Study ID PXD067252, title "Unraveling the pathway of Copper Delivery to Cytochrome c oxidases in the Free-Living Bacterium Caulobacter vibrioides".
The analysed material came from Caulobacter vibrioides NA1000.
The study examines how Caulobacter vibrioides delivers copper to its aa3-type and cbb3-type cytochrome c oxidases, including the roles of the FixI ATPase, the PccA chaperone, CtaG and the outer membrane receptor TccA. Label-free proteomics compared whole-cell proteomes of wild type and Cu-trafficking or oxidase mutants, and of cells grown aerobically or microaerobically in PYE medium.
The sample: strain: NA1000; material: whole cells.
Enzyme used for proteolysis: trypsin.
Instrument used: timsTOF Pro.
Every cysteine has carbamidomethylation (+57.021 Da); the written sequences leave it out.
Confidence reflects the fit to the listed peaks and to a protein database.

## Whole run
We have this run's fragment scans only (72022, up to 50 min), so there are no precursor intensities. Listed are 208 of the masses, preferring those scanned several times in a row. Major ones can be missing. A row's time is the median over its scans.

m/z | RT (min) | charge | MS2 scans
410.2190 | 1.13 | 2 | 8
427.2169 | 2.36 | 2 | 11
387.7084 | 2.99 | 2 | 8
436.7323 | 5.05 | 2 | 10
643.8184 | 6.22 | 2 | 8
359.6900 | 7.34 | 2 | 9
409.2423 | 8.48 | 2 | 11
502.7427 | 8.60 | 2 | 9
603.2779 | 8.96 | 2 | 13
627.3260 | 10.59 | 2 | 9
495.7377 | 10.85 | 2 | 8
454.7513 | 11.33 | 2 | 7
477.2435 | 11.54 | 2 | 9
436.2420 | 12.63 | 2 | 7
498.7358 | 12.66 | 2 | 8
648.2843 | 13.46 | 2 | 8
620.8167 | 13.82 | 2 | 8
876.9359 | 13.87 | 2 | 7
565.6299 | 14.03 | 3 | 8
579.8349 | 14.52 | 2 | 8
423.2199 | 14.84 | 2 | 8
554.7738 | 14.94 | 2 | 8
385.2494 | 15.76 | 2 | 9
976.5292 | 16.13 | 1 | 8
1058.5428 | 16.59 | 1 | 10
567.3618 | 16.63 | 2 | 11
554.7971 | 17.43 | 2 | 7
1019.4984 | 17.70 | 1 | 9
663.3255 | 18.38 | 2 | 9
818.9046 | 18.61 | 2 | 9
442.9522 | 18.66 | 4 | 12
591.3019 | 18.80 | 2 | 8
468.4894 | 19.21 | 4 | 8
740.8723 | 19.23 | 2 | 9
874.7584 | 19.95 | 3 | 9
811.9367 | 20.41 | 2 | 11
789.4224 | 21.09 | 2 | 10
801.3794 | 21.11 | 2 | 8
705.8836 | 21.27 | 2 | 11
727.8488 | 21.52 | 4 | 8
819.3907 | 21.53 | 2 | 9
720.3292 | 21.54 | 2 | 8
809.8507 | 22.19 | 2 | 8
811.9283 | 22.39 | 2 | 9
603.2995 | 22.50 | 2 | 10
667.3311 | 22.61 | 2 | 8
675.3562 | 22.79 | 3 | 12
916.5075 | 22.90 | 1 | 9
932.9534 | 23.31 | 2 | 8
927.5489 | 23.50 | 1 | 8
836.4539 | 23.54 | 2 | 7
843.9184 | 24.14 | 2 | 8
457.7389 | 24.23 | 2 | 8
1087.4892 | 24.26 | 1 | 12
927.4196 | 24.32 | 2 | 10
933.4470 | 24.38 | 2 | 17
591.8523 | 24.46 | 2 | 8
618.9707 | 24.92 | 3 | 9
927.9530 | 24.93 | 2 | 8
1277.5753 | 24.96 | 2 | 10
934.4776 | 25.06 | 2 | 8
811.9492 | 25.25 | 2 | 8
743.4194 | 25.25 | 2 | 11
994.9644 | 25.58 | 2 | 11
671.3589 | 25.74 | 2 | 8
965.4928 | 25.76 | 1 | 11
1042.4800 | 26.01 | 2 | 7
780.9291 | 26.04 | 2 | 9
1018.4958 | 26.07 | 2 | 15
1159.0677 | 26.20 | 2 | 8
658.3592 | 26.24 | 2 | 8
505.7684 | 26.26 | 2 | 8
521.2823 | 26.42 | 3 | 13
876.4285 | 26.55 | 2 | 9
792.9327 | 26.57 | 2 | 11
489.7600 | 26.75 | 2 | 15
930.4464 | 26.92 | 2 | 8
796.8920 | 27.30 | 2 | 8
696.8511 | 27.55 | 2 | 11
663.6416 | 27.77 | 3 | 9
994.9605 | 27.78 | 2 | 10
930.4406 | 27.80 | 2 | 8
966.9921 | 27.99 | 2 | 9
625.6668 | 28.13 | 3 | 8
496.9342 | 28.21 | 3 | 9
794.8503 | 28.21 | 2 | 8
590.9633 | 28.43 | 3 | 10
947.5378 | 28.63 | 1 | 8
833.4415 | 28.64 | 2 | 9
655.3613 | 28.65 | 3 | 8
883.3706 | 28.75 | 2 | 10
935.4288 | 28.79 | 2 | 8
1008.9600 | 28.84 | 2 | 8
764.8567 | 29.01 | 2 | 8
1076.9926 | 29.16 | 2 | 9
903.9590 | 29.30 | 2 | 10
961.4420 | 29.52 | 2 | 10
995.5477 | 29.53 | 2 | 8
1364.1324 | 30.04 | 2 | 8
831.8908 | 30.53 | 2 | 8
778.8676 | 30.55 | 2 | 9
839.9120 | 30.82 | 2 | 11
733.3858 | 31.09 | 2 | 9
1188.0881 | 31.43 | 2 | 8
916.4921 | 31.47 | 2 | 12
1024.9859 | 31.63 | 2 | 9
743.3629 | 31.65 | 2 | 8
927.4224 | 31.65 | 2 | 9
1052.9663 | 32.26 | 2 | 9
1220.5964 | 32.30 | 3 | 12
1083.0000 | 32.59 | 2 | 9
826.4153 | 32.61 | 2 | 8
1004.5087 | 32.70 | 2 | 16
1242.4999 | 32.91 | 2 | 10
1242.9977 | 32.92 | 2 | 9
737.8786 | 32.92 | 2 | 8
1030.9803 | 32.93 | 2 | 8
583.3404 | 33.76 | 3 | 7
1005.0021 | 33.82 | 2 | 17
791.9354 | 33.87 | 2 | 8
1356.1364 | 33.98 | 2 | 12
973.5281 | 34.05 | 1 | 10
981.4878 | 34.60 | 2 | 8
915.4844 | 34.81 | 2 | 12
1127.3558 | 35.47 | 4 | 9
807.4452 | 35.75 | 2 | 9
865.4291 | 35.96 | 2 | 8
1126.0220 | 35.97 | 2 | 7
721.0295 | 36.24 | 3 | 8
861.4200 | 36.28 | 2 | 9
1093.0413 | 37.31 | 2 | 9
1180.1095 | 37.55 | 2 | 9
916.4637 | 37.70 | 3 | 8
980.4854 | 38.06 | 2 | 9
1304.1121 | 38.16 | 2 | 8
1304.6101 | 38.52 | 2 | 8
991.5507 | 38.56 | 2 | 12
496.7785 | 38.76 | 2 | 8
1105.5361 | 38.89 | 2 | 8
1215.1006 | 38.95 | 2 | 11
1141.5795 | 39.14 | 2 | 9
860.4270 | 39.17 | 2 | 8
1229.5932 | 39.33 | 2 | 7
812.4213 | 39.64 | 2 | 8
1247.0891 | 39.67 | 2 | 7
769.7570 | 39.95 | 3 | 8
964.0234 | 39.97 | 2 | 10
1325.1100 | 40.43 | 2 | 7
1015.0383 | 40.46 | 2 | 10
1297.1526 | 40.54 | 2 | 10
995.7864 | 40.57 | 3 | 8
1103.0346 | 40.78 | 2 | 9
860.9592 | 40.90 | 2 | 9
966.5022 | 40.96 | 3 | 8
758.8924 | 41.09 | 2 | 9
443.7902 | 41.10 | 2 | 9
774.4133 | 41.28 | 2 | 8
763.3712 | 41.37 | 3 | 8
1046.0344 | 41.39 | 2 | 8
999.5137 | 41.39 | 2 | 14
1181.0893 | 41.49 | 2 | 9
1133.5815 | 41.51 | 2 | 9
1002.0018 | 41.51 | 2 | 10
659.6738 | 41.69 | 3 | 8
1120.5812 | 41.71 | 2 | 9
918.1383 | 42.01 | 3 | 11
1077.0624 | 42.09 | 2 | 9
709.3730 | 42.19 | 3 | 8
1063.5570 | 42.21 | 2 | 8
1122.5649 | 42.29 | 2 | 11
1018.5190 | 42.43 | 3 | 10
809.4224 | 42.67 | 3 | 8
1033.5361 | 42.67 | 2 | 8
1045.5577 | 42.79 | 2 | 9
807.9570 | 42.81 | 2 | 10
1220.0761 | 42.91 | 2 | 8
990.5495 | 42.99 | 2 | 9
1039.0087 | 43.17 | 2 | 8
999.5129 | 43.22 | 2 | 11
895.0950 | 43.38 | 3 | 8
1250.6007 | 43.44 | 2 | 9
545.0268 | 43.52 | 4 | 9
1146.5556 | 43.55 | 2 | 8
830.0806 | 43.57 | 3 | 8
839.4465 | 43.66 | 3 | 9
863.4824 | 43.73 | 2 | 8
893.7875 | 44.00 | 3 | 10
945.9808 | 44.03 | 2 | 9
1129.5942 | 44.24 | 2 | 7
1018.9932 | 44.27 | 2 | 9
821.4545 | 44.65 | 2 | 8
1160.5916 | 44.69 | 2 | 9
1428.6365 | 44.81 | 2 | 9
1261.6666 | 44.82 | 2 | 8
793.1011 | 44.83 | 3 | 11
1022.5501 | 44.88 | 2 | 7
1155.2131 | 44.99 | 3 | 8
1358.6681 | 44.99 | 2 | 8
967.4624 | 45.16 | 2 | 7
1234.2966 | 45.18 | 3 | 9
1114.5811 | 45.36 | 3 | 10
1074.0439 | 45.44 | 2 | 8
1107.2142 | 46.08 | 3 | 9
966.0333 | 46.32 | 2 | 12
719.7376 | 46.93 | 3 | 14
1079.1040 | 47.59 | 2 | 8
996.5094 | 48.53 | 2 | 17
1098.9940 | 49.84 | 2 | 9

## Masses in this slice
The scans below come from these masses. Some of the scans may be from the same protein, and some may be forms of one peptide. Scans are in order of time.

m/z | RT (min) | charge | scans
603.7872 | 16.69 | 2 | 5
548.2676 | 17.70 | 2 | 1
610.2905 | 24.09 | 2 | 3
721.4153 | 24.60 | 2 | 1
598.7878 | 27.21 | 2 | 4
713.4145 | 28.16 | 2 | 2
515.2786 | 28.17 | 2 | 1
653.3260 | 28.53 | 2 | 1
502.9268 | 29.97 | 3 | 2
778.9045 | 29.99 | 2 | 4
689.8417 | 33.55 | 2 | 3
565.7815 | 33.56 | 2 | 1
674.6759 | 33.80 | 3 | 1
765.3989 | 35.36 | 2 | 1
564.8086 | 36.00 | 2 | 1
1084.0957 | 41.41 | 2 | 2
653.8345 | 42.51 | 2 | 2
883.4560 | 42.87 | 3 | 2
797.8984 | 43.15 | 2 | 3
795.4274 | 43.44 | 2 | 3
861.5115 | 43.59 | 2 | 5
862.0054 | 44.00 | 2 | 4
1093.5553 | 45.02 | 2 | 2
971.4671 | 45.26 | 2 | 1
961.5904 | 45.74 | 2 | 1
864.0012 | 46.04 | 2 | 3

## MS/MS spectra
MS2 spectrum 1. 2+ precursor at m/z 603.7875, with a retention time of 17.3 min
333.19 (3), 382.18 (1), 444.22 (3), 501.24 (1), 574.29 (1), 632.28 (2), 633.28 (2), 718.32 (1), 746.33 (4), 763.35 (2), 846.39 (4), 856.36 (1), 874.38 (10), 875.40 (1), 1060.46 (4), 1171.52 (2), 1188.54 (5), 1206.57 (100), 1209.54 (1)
Peptide call: GRTEGMNQWK [99%]
Source protein: NADP-dependent malic enzyme (CCNA_03663, A0A0H3CFK2)
Interpreted peaks:
y2	333.19
y6	763.35
y6++	382.18
b4	444.22
b5	501.24
b6	632.28
b7	746.33
b8	874.38
b9	1060.46
a7	718.32
a8	846.39
parent	1206.57

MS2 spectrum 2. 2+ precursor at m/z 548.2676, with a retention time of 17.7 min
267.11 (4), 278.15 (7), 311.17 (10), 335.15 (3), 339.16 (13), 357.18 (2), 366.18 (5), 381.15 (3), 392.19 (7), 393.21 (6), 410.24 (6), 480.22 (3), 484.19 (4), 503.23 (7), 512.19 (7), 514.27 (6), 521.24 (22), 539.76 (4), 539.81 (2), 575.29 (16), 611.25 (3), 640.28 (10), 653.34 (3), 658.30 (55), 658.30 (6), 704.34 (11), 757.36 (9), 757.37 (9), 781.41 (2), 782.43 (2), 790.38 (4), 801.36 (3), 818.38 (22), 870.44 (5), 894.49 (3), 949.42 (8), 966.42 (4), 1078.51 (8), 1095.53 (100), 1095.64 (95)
Peptide call: (-18.01)-ENLVHENMK [75%]
Source protein: NADP-dependent malic enzyme (CCNA_03663, A0A0H3CFK2), if the peptide is right
Interpreted peaks:
y2	278.15
y3	392.19
y4	521.24
y5	658.30
y6	757.37
y7	870.44
b3	339.16
b5	575.29
b6	704.34
b7	818.38
b8	949.42
y4-H2O	503.23
y5-H2O	640.28
b7-NH3	801.36
a3	311.17
parent-NH3++	539.76
parent	1095.53
internal HE	267.11
internal VHE	366.18
internal HEN	381.15
internal VHEN	480.22
internal HENM	512.19

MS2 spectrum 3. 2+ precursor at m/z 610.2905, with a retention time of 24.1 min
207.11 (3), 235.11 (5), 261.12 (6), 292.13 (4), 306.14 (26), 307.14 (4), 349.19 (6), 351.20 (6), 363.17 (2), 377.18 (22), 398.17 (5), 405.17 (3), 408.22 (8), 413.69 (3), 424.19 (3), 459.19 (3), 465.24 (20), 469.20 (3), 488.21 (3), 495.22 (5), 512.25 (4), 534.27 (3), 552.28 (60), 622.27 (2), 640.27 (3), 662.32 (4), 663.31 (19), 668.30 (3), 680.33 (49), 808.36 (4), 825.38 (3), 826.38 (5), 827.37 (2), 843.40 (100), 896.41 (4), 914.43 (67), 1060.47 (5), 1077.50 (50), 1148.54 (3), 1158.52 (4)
Peptide call: AAYAYQSGGFGK [99%]
Source protein: NADP-dependent malic enzyme (CCNA_03663, A0A0H3CFK2)
Interpreted peaks:
y3	351.20
y4	408.22
y5	465.24
y6	552.28
y7	680.33
y8	843.40
y9	914.43
y10	1077.50
y11	1148.54
b3	306.14
b4	377.18
b6	668.30
y6-H2O	534.27
y7-H2O	662.32
y7-NH3	663.31
y8-H2O	825.38
y8-NH3++	413.69
y10-NH3	1060.47
a4	349.19
internal AY-CO	207.11
internal AY	235.11
internal YQ	292.13
internal AYQ	363.17
internal YAY	398.17
internal AYAY	469.20

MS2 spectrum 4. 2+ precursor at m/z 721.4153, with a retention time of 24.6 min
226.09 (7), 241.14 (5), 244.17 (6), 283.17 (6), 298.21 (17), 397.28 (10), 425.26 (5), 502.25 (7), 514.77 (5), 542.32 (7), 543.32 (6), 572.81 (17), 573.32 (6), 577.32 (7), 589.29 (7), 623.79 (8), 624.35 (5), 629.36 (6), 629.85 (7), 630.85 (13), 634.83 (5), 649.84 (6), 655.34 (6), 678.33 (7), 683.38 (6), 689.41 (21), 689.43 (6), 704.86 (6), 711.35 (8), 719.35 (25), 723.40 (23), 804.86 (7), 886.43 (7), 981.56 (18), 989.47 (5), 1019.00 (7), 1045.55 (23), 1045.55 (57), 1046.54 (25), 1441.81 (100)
Peptide call: IAIVPTKPM(+15.99)ATQR [90%]
Source protein: NADP-dependent malic enzyme (CCNA_03663, A0A0H3CFK2)
Interpreted peaks:
y6	719.35
y9	1045.55
y10++	572.81
y11++	629.36
b3	298.21
b4	397.28
y9-CH4SO	981.56
y9-NH3++	514.77
parent-CH4SO++	689.41
y11++ 13C	629.85
y9 13C	1046.54

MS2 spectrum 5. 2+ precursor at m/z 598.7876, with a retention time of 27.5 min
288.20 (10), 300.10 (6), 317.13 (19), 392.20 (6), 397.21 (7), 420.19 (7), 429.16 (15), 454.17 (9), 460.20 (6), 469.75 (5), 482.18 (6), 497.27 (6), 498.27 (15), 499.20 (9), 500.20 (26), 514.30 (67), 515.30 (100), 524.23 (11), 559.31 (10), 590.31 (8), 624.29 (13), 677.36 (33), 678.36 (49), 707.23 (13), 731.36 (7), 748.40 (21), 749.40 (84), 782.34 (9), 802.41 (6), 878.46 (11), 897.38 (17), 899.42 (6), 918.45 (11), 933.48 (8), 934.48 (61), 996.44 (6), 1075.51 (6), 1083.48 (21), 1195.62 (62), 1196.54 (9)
Peptide call: ISVDSATMMNK [90%]
Source protein: 1-deoxy-D-xylulose 5-phosphate reductoisomerase (dxr, B8GWR7)
Interpreted peaks:
y3	392.20
y5	624.29
y7	782.34
y8	897.38
y9	996.44
y10	1083.48
b4-H2O	397.21
Likely also present: EMGQAYPELR (2+, m/z 597.28): y2 288.20, y4 514.30, y5 677.36, y6 748.40, y8 933.48

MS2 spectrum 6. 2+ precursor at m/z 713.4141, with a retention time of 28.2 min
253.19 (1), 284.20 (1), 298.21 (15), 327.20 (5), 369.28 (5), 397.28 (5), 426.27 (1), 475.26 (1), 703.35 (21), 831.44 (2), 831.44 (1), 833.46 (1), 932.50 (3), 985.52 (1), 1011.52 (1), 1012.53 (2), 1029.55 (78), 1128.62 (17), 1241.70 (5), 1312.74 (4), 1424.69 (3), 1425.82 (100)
Compared with scan 4, this peptide measures about 16.00 Da lighter. Recurring here: scan 4's b3 and b4. Shifted by that mass: scan 4's y6 to 703.35, y9 to 1029.55.
Peptide call: IAIVPTKPMATQR [99%]
Source protein: NADP-dependent malic enzyme (CCNA_03663, A0A0H3CFK2)
Interpreted peaks:
y4	475.26
y6	703.35
y7	831.44
y8	932.50
y9	1029.55
y10	1128.62
y11	1241.70
y12	1312.74
b3	298.21
b4	397.28
y9-NH3	1012.53
a4	369.28
parent	1425.82
internal AIV	284.20
internal PTK	327.20

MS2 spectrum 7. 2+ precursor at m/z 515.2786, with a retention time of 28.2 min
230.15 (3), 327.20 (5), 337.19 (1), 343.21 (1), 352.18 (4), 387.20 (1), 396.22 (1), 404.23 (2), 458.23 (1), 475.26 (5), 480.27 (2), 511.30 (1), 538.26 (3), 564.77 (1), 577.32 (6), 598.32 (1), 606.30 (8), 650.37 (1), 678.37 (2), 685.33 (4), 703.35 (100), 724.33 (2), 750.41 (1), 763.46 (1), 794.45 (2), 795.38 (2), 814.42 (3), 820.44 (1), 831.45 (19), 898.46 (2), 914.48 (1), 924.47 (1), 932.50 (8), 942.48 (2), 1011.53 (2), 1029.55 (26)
Against scan 6, this peptide measures about 396.27 Da lighter. Recurring here: scan 6's y4, y6, y7 and y8.
Peptide call: PTKPMATQR [99%]
Source protein: NADP-dependent malic enzyme (CCNA_03663, A0A0H3CFK2)
Interpreted peaks:
y3	404.23
y4	475.26
y5	606.30
y6	703.35
y6++	352.18
y7	831.45
y8	932.50
b3	327.20
y3-NH3	387.20
y4-NH3	458.23
y7-NH3	814.42
b5-NH3	538.26
parent	1029.55
internal TK	230.15

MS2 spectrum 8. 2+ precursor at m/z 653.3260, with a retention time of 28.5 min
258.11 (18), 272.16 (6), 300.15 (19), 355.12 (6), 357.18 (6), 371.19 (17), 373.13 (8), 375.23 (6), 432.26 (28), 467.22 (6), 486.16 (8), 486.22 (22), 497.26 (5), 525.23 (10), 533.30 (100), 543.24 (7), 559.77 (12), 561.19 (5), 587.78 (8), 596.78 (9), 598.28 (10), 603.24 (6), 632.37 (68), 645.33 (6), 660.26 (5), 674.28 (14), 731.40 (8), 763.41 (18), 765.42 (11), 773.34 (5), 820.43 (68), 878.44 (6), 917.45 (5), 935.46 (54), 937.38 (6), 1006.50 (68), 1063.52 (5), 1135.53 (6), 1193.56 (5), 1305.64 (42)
Peptide call: LGEADGMVTGVTR [99%]
Source protein: NADP-dependent malic enzyme (CCNA_03663, A0A0H3CFK2)
Interpreted peaks:
y3	375.23
y4	432.26
y5	533.30
y6	632.37
y7	763.41
y8	820.43
y9	935.46
y10	1006.50
y11	1135.53
y12++	596.78
b3	300.15
b4	371.19
b5	486.22
b6	543.24
b7	674.28
b8	773.34
y9-H2O	917.45
y12-H2O++	587.78
b6-H2O	525.23
a3	272.16
parent	1305.64
internal GEA	258.11

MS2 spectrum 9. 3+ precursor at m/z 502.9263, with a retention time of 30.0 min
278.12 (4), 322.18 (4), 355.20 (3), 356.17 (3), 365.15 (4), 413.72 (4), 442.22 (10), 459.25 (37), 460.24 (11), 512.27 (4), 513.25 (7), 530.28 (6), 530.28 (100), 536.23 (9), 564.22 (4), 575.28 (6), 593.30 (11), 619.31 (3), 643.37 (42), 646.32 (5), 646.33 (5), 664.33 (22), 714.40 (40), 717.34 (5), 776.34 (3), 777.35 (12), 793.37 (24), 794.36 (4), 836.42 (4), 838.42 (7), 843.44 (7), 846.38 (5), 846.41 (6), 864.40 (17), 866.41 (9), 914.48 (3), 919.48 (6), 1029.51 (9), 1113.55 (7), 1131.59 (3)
Peptide call: KTFTDAEALAFHR [99%]
Source protein: NADP-dependent malic enzyme (CCNA_03663, A0A0H3CFK2)
Interpreted peaks:
y3	459.25
y4	530.28
y5	643.37
y6	714.40
y7	843.44
y8	914.48
y9	1029.51
b5	593.30
b6	664.33
b7	793.37
b8	864.40
y3-NH3	442.22
y4-NH3	513.25
b5-H2O	575.28
b6-H2O	646.32
b7-NH3	776.34
a8	836.42
internal AFH	356.17

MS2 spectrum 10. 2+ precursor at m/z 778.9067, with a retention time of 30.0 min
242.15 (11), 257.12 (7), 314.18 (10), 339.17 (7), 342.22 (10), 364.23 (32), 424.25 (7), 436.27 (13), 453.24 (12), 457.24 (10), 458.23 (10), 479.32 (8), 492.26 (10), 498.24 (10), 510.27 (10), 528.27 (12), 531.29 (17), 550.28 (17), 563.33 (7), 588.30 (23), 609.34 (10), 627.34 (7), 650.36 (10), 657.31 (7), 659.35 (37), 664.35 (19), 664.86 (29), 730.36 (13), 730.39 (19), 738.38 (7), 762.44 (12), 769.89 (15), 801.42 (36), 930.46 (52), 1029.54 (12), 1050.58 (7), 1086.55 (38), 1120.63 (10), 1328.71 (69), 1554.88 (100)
Peptide call: AGLAGTGVEAAAGADAVR [99%]
Source protein: 1-deoxy-D-xylulose 5-phosphate reductoisomerase (dxr, B8GWR7)
Interpreted peaks:
y5	531.29
y6	588.30
y7	659.35
y8	730.39
y9	801.42
y10	930.46
y11	1029.54
y12	1086.55
b3	242.15
b7	528.27
b8	627.34
b6-H2O	453.24
b7-H2O	510.27
b8-H2O	609.34
b9-H2O	738.38
parent-H2O++	769.89

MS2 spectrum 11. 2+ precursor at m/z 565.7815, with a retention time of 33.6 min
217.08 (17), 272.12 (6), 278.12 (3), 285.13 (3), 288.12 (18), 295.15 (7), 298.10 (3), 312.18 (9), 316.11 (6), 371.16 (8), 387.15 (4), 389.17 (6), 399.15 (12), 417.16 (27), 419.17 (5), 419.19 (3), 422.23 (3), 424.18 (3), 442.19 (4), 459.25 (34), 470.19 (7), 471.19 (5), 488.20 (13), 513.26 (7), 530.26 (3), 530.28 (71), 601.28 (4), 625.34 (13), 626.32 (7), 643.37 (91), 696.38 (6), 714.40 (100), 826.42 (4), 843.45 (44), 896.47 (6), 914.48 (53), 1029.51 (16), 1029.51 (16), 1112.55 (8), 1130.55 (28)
Against scan 9, the neutral mass is about 376.21 Da lighter. The peaks in common include that scan's y3, y4, y5, y6, y7, y8 and y9. Shifted by that mass: scan 9's b6 to 288.12 (b3 here), b7 to 417.16 (b4 here), b8 to 488.20 (b5 here).
Peptide call: TDAEALAFHR [99%]
Source protein: NADP-dependent malic enzyme (CCNA_03663, A0A0H3CFK2)
Interpreted peaks:
y2	312.18
y3	459.25
y4	530.28
y5	643.37
y6	714.40
y7	843.45
y7++	422.23
y8	914.48
y9	1029.51
b2	217.08
b3	288.12
b4	417.16
b5	488.20
b6	601.28
y2-NH3	295.15
y4-NH3	513.26
y7-NH3	826.42
y8-H2O	896.47
b4-H2O	399.15
b5-H2O	470.19
a4	389.17
parent	1130.55
internal AEA	272.12
internal DAE-H2O	298.10
internal DAE	316.11

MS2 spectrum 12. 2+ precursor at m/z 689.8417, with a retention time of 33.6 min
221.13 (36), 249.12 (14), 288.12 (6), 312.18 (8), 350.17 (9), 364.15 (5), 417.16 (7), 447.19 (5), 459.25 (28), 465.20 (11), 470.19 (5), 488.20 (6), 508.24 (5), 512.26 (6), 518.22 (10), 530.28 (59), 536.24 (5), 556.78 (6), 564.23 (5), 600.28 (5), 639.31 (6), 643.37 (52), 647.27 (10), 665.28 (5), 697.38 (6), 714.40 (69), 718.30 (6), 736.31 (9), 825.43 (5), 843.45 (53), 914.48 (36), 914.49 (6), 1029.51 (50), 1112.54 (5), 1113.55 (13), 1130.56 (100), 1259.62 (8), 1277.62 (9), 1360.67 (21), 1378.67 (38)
Relative to scan 9, this peptide measures about 128.09 Da lighter. The peaks in common include that scan's y3, y4, y5, y6, y7, y8 and y9. Shifted by that mass: scan 9's b5 to 465.20 (b4 here), b6 to 536.24 (b5 here), b7 to 665.28 (b6 here), b8 to 736.31 (b7 here).
Peptide call: TFTDAEALAFHR [99%]
Source protein: NADP-dependent malic enzyme (CCNA_03663, A0A0H3CFK2)
Interpreted peaks:
y2	312.18
y3	459.25
y4	530.28
y5	643.37
y6	714.40
y7	843.45
y8	914.48
y9	1029.51
y10	1130.56
y11	1277.62
y11++	639.31
b2	249.12
b3	350.17
b4	465.20
b5	536.24
b6	665.28
b7	736.31
y6-NH3	697.38
y7-H2O	825.43
y10-H2O	1112.54
y10-H2O++	556.78
y11-H2O	1259.62
b4-H2O	447.19
b5-H2O	518.22
b6-H2O	647.27
b7-H2O	718.30
a2	221.13
a5	508.24
parent	1378.67
internal TDA	288.12
internal FTD	364.15
internal TDAE	417.16

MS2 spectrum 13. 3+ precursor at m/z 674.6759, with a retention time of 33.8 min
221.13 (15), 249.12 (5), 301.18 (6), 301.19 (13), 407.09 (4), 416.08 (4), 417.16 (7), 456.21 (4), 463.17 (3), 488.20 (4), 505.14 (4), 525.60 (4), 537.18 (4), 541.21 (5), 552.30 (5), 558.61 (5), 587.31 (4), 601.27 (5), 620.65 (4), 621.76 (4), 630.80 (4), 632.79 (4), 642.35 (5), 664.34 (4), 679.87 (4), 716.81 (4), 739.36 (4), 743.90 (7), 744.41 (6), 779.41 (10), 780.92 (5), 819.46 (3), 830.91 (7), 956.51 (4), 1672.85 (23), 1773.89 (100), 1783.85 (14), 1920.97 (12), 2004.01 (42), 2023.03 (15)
Relative to scan 12, the neutral mass is about 643.34 Da heavier. Moved by the same mass: that scan's y9 to 1672.85 (y15 here), y10 to 1773.89 (y16 here), y11 to 1920.97 (y17 here).
Peptide call: TFTDAEALAFHRYPTPGK [90%]
Source protein: NADP-dependent malic enzyme (CCNA_03663, A0A0H3CFK2)
Interpreted peaks:
y3	301.19
y10++	587.31
y13++	743.90
y14++	779.41
y15	1672.85
y16	1773.89
y17	1920.97
a2	221.13
internal TDAE	417.16

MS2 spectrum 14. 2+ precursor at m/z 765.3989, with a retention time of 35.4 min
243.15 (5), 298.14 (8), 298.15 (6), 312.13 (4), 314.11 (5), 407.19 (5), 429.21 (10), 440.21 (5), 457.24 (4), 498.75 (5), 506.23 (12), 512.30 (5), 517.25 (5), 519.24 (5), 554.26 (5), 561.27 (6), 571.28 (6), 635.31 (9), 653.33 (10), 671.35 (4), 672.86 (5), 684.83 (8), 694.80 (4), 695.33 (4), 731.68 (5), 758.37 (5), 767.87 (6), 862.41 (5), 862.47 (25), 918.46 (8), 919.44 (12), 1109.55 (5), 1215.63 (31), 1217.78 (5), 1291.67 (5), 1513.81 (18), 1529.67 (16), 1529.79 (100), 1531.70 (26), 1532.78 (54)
Peptide call: WKPSLAVIEDESR [90%]
Source protein: 1-deoxy-D-xylulose 5-phosphate reductoisomerase (dxr, B8GWR7)
Interpreted peaks:
y4	506.23
y8	918.46
y11	1215.63
b2-NH3	298.15
parent	1529.79

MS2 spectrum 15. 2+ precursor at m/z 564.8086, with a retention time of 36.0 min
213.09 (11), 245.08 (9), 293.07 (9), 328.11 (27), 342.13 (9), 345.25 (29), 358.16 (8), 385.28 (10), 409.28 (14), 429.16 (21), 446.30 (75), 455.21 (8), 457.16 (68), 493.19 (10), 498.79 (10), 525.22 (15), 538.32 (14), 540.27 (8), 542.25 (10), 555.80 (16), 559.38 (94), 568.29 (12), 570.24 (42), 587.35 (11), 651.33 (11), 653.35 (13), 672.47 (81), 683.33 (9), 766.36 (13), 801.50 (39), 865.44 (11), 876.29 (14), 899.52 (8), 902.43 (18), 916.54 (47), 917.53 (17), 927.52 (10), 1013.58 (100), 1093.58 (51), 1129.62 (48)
Peptide call: DPDEIITVVK [99%]
Source protein: NADP-dependent malic enzyme (CCNA_03663, A0A0H3CFK2)
Interpreted peaks:
y3	345.25
y4	446.30
y5	559.38
y6	672.47
y7	801.50
y8	916.54
y9	1013.58
b2	213.09
b3	328.11
b4	457.16
b5	570.24
b6	683.33
y8-NH3	899.52
y9-NH3++	498.79
b7-H2O	766.36
b8-H2O	865.44
a4	429.16
a5	542.25
parent-H2O++	555.80
internal DE	245.08
internal PDE	342.13
internal DEI	358.16
internal PDEI	455.21

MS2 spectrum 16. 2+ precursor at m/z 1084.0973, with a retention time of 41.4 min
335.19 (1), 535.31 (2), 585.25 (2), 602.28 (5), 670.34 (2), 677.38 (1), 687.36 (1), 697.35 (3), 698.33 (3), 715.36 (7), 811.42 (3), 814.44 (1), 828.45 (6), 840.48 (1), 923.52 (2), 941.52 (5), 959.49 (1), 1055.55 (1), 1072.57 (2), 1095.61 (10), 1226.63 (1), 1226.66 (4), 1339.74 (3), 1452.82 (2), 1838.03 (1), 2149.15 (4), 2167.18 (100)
Peptide call: LTDSANILIMPAIHAASISTK [99%]
Source protein: NADP-dependent malic enzyme (CCNA_03663, A0A0H3CFK2)
Interpreted peaks:
y3	335.19
y5	535.31
y7	677.38
y8	814.44
y11	1095.61
y12	1226.66
y13	1339.74
y14	1452.82
y16++	840.48
y18	1838.03
b6	602.28
b7	715.36
b8	828.45
b9	941.52
b10	1072.57
b6-NH3	585.25
b7-H2O	697.35
b7-NH3	698.33
b8-NH3	811.42
b9-H2O	923.52
b10-NH3	1055.55
a7	687.36
parent	2167.18

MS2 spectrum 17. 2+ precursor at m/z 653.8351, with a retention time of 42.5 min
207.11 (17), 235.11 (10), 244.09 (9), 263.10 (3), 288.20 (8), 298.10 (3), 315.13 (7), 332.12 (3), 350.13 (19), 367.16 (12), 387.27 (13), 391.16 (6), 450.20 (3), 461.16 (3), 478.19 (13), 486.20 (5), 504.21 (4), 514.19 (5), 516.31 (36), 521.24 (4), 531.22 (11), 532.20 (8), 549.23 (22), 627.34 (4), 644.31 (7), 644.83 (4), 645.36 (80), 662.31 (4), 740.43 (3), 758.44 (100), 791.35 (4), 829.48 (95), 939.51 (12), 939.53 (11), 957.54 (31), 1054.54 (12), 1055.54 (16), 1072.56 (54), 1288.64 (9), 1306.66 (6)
Peptide call: SFDQALEEVLR [99%]
Source protein: NADP-dependent malic enzyme (CCNA_03663, A0A0H3CFK2)
Interpreted peaks:
y2	288.20
y3	387.27
y4	516.31
y5	645.36
y6	758.44
y7	829.48
y8	957.54
y9	1072.56
b2	235.11
b3	350.13
b4	478.19
b5	549.23
b6	662.31
b7	791.35
y5-H2O	627.34
y6-H2O	740.43
y8-H2O	939.53
y9-NH3	1055.54
b3-H2O	332.12
b4-NH3	461.16
b5-H2O	531.22
b5-NH3	532.20
a2	207.11
a4	450.20
a5	521.24
parent-H2O++	644.83
parent	1306.66
internal DQ	244.09
internal FD	263.10
internal DQA	315.13
internal FDQ	391.16

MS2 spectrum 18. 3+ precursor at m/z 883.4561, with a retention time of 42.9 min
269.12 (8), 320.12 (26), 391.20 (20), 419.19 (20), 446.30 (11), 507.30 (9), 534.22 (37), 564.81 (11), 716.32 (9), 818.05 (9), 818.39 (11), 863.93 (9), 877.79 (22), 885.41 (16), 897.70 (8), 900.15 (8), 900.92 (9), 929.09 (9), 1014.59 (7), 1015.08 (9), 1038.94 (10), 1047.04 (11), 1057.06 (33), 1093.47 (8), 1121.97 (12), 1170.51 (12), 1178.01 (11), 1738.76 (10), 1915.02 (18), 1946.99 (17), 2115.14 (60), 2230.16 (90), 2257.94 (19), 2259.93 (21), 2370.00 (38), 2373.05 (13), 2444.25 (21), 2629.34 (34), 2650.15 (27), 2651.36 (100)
Peptide call: FGDVDSIDIEVTTKDPDEIITVVK [90%]
Source protein: NADP-dependent malic enzyme (CCNA_03663, A0A0H3CFK2)
Interpreted peaks:
y4	446.30
y9++	507.30
y10++	564.81
y17	1915.02
y19	2115.14
y20	2230.16
y22	2444.25
b3	320.12
b4	419.19
b5	534.22
b15++	818.39
b7-H2O	716.32
a4	391.20
parent-NH3+++	877.79

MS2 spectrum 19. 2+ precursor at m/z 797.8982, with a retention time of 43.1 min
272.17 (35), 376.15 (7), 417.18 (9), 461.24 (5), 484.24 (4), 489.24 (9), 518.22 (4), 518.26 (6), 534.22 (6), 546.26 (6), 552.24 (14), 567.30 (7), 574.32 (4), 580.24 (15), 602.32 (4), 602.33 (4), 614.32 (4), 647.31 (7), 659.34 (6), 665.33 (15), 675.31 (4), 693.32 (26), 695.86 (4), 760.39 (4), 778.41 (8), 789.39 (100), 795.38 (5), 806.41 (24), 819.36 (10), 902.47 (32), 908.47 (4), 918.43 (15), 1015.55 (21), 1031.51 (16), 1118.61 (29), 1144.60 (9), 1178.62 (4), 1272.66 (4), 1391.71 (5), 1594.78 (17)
Peptide call: FGPDYIIPSAFDPR [90%]
Source protein: NADP-dependent malic enzyme (CCNA_03663, A0A0H3CFK2)
Interpreted peaks:
y2	272.17
y7	789.39
y8	902.47
y9	1015.55
y10	1178.62
y12++	695.86
b4	417.18
b5	580.24
b6	693.32
b7	806.41
b6-H2O	675.31
a5	552.24
a6	665.33
a7	778.41
parent	1594.78
internal PDY	376.15
internal PDYI	489.24
internal PSAFD	518.22
internal PDYII	602.32
Likely also present: DRFEEAAVLLQPLLNNPHASR (3+, m/z 797.42): y5 567.30, y7 795.38, b7 819.36, y8 908.47, b8 918.43, b9 1031.51, y10 1118.61, b10 1144.60, b11 1272.66

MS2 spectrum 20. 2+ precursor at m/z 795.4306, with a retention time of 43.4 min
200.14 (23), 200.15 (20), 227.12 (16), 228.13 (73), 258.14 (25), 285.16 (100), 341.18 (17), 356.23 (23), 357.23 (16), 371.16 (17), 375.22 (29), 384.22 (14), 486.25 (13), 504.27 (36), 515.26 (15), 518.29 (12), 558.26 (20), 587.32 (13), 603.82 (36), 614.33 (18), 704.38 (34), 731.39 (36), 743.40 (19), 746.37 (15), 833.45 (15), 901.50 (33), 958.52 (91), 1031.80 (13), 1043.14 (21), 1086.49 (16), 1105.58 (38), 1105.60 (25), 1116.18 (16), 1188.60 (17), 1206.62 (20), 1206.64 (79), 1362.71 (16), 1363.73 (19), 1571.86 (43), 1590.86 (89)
Peptide call: NIGVTFGGINLEDIK [99%]
Source protein: NADP-dependent malic enzyme (CCNA_03663, A0A0H3CFK2)
Interpreted peaks:
y3	375.22
y4	504.27
y6	731.39
y8	901.50
y9	958.52
y10	1105.60
y11	1206.64
y11++	603.82
y13	1362.71
b2	228.13
b3	285.16
b4	384.22
b8	746.37
y4-H2O	486.25
b6-H2O	614.33
a2	200.14
a4	356.23
internal GVT	258.14

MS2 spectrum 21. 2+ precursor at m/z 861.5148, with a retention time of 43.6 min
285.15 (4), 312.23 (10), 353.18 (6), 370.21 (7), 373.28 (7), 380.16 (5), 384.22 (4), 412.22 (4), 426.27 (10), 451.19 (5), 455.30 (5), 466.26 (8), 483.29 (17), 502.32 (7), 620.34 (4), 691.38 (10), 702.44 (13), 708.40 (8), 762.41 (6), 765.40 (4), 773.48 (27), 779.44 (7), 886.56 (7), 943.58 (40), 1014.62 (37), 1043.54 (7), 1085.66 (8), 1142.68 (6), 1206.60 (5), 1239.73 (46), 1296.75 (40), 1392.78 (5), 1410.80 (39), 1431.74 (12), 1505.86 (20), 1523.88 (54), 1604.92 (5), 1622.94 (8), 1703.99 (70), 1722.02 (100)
Peptide call: VVLNGPGAAGIASLELIK [99%]
Source protein: NADP-dependent malic enzyme (CCNA_03663, A0A0H3CFK2)
Interpreted peaks:
y3	373.28
y4	502.32
y6	702.44
y7	773.48
y8	886.56
y9	943.58
y10	1014.62
y11	1085.66
y12	1142.68
y13	1239.73
y14	1296.75
y15	1410.80
y16	1523.88
y17	1622.94
b3	312.23
b4	426.27
b5	483.29
b8	708.40
b9	779.44
y15-H2O	1392.78
y16-H2O	1505.86
y17-H2O	1604.92
b5-NH3	466.26
b7-NH3	620.34
b8-NH3	691.38
b9-NH3	762.41
a5	455.30
parent	1722.02
internal LNG	285.15
internal VLNG	384.22

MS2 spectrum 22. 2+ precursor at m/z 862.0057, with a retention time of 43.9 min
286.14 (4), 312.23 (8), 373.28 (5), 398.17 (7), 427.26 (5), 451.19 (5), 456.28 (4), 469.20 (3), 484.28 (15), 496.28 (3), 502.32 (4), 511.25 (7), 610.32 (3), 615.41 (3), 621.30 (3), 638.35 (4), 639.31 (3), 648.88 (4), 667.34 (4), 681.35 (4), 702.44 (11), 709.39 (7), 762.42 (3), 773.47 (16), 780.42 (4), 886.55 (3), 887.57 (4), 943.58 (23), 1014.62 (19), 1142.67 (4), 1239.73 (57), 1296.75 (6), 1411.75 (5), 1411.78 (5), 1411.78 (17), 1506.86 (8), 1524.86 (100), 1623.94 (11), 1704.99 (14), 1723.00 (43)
Against scan 21, the neutral mass is about 0.98 Da heavier. The peaks in common include scan 21's y6, y7, y8, y9, y10, y12, y13 and y14. Shifted by that mass: scan 21's b4 to 427.26, b5 to 484.28, b8 to 709.39, b9 to 780.42, y15 to 1411.78.
Peptide call: VVLN(+0.98)GPGAAGIASLELIK [99%]
Source protein: NADP-dependent malic enzyme (CCNA_03663, A0A0H3CFK2)
Interpreted peaks:
y3	373.28
y4	502.32
y5	615.41
y6	702.44
y7	773.47
y8	886.55
y9	943.58
y10	1014.62
y12	1142.67
y13	1239.73
y14	1296.75
y14++	648.88
y15	1411.78
y16	1524.86
y17	1623.94
b3	312.23
b4	427.26
b5	484.28
b7	638.35
b8	709.39
b9	780.42
y16-H2O	1506.86
b9-H2O	762.42
a5	456.28
parent	1723.00
internal LN(+0.98)G	286.14

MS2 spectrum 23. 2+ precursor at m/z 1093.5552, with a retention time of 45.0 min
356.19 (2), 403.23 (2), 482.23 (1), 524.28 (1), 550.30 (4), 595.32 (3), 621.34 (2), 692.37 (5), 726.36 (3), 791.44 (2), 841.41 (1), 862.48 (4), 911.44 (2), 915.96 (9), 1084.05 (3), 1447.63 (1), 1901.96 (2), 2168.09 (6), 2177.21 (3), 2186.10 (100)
Peptide call: LGGGAPAAMNAANEVAVAAFLDR [99%]
Source protein: 1-deoxy-D-xylulose 5-phosphate reductoisomerase (dxr, B8GWR7)
Interpreted peaks:
y3	403.23
y4	550.30
y5	621.34
y6	692.37
y7	791.44
y8	862.48
y18++	915.96
y19	1901.96
b5	356.19
b7	524.28
b8	595.32
b9	726.36
b11	911.44
parent	2186.10

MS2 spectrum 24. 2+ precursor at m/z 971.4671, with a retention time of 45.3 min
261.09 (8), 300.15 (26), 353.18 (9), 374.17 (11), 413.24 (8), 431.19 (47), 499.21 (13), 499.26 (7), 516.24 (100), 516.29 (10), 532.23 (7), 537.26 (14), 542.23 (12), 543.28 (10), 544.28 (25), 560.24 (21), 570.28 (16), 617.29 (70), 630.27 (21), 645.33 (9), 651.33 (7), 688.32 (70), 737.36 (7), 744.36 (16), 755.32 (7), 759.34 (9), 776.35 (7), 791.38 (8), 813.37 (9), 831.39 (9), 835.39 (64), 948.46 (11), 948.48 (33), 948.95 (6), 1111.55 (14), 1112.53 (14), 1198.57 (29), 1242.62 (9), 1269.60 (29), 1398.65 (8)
Peptide call: GLEMIEASYLFATPEDR [99%]
Source protein: 1-deoxy-D-xylulose 5-phosphate reductoisomerase (dxr, B8GWR7)
Interpreted peaks:
y4	516.24
y5	617.29
y6	688.32
y7	835.39
y8	948.48
y9	1111.55
y10	1198.57
y11	1269.60
y12	1398.65
b3	300.15
b4	431.19
b5	544.28
b7	744.36
b8	831.39
y4-NH3	499.21
b8-H2O	813.37
a5	516.29
internal EM	261.09
internal LEM	374.17

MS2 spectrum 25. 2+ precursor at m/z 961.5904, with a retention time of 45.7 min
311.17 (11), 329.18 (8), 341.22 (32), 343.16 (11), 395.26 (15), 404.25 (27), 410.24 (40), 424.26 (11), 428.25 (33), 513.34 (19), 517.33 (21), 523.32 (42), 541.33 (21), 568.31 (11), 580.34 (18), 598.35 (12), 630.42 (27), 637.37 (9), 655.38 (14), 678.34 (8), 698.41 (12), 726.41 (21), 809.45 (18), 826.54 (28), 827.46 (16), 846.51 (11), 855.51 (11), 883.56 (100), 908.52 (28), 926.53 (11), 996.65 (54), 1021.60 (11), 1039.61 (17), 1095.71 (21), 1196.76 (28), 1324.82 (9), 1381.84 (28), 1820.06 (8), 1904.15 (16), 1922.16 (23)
Peptide call: LVQSLGGATVIGPVLLGLSK [99%]
Source protein: NADP-dependent malic enzyme (CCNA_03663, A0A0H3CFK2)
Interpreted peaks:
y4	404.25
y5	517.33
y6	630.42
y8	826.54
y9	883.56
y10	996.65
y11	1095.71
y12	1196.76
y14	1324.82
y15	1381.84
y18++	855.51
b3	341.22
b4	428.25
b5	541.33
b6	598.35
b7	655.38
b8	726.41
b9	827.46
b10	926.53
b11	1039.61
y18-H2O++	846.51
b4-H2O	410.24
b5-H2O	523.32
b6-H2O	580.34
b7-H2O	637.37
b9-H2O	809.45
b10-H2O	908.52
b11-H2O	1021.60
a5	513.34
a8	698.41
parent	1922.16
internal QSL	329.18

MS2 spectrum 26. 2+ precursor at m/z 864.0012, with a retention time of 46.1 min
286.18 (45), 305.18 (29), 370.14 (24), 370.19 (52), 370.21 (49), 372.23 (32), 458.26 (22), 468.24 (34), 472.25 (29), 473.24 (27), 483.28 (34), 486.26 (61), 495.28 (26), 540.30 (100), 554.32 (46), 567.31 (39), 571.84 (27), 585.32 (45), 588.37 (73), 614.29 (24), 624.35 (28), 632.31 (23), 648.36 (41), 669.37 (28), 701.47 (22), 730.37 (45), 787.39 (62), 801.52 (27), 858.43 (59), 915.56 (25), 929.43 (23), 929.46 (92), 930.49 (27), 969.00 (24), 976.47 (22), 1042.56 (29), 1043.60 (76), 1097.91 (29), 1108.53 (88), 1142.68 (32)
Peptide call: TLAEAVVGADVLLGLSAK [90%]
Source protein: NADP-dependent malic enzyme (CCNA_03663, A0A0H3CFK2)
Interpreted peaks:
y3	305.18
y6	588.37
y9	915.56
y11	1043.60
y12	1142.68
y12++	571.84
b3	286.18
b5	486.26
b6	585.32
y5-NH3	458.26
b5-H2O	468.24
b6-H2O	567.31

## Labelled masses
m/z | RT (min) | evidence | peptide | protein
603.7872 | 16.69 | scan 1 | GRTEGMNQWK | NADP-dependent malic enzyme (A0A0H3CFK2)
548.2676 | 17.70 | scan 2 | (-18.01)-ENLVHENMK (uncertain) | NADP-dependent malic enzyme (A0A0H3CFK2), if the peptide is right
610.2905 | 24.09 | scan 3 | AAYAYQSGGFGK | NADP-dependent malic enzyme (A0A0H3CFK2)
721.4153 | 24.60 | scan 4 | IAIVPTKPM(+15.99)ATQR | NADP-dependent malic enzyme (A0A0H3CFK2)
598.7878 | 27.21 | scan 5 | ISVDSATMMNK | dxr
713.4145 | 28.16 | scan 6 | IAIVPTKPMATQR | NADP-dependent malic enzyme (A0A0H3CFK2)
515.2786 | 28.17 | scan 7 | PTKPMATQR | NADP-dependent malic enzyme (A0A0H3CFK2)
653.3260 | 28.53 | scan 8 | LGEADGMVTGVTR | NADP-dependent malic enzyme (A0A0H3CFK2)
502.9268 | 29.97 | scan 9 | KTFTDAEALAFHR | NADP-dependent malic enzyme (A0A0H3CFK2)
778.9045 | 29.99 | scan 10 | AGLAGTGVEAAAGADAVR | dxr
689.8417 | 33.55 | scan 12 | TFTDAEALAFHR | NADP-dependent malic enzyme (A0A0H3CFK2)
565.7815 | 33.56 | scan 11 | TDAEALAFHR | NADP-dependent malic enzyme (A0A0H3CFK2)
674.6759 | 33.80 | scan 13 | TFTDAEALAFHRYPTPGK | NADP-dependent malic enzyme (A0A0H3CFK2)
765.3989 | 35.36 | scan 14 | WKPSLAVIEDESR | dxr
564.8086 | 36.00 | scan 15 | DPDEIITVVK | NADP-dependent malic enzyme (A0A0H3CFK2)
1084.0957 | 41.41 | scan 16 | LTDSANILIMPAIHAASISTK | NADP-dependent malic enzyme (A0A0H3CFK2)
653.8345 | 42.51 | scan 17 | SFDQALEEVLR | NADP-dependent malic enzyme (A0A0H3CFK2)
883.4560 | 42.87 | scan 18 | FGDVDSIDIEVTTKDPDEIITVVK | NADP-dependent malic enzyme (A0A0H3CFK2)
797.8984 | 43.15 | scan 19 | FGPDYIIPSAFDPR | NADP-dependent malic enzyme (A0A0H3CFK2)
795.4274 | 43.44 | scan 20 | NIGVTFGGINLEDIK | NADP-dependent malic enzyme (A0A0H3CFK2)
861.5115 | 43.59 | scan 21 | VVLNGPGAAGIASLELIK | NADP-dependent malic enzyme (A0A0H3CFK2)
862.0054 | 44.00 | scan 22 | VVLN(+0.98)GPGAAGIASLELIK | NADP-dependent malic enzyme (A0A0H3CFK2)
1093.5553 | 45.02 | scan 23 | LGGGAPAAMNAANEVAVAAFLDR | dxr
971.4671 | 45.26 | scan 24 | GLEMIEASYLFATPEDR | dxr
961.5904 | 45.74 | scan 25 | LVQSLGGATVIGPVLLGLSK | NADP-dependent malic enzyme (A0A0H3CFK2)
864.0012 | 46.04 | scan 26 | TLAEAVVGADVLLGLSAK | NADP-dependent malic enzyme (A0A0H3CFK2)

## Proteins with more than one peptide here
- Scans 1, 3, 4, 6, 7, 8, 9, 11, 12, 13, 15, 16, 17, 18, 19, 20, 21, 22, 25 and 26: 18 peptides of NADP-dependent malic enzyme (CCNA_03663, A0A0H3CFK2). These scans cover residues 12-43, 111-149, 200-217, 238-247, 258-275, 383-396, 467-478, 554-577 and 694-734 of its 766 residues. Scan 2 may belong here too.
- Scans 5, 10, 14, 23 and 24: 5 peptides of 1-deoxy-D-xylulose 5-phosphate reductoisomerase (dxr, B8GWR7). These scans cover residues 55-67, 73-90, 211-238 and 320-342 of its 399 residues.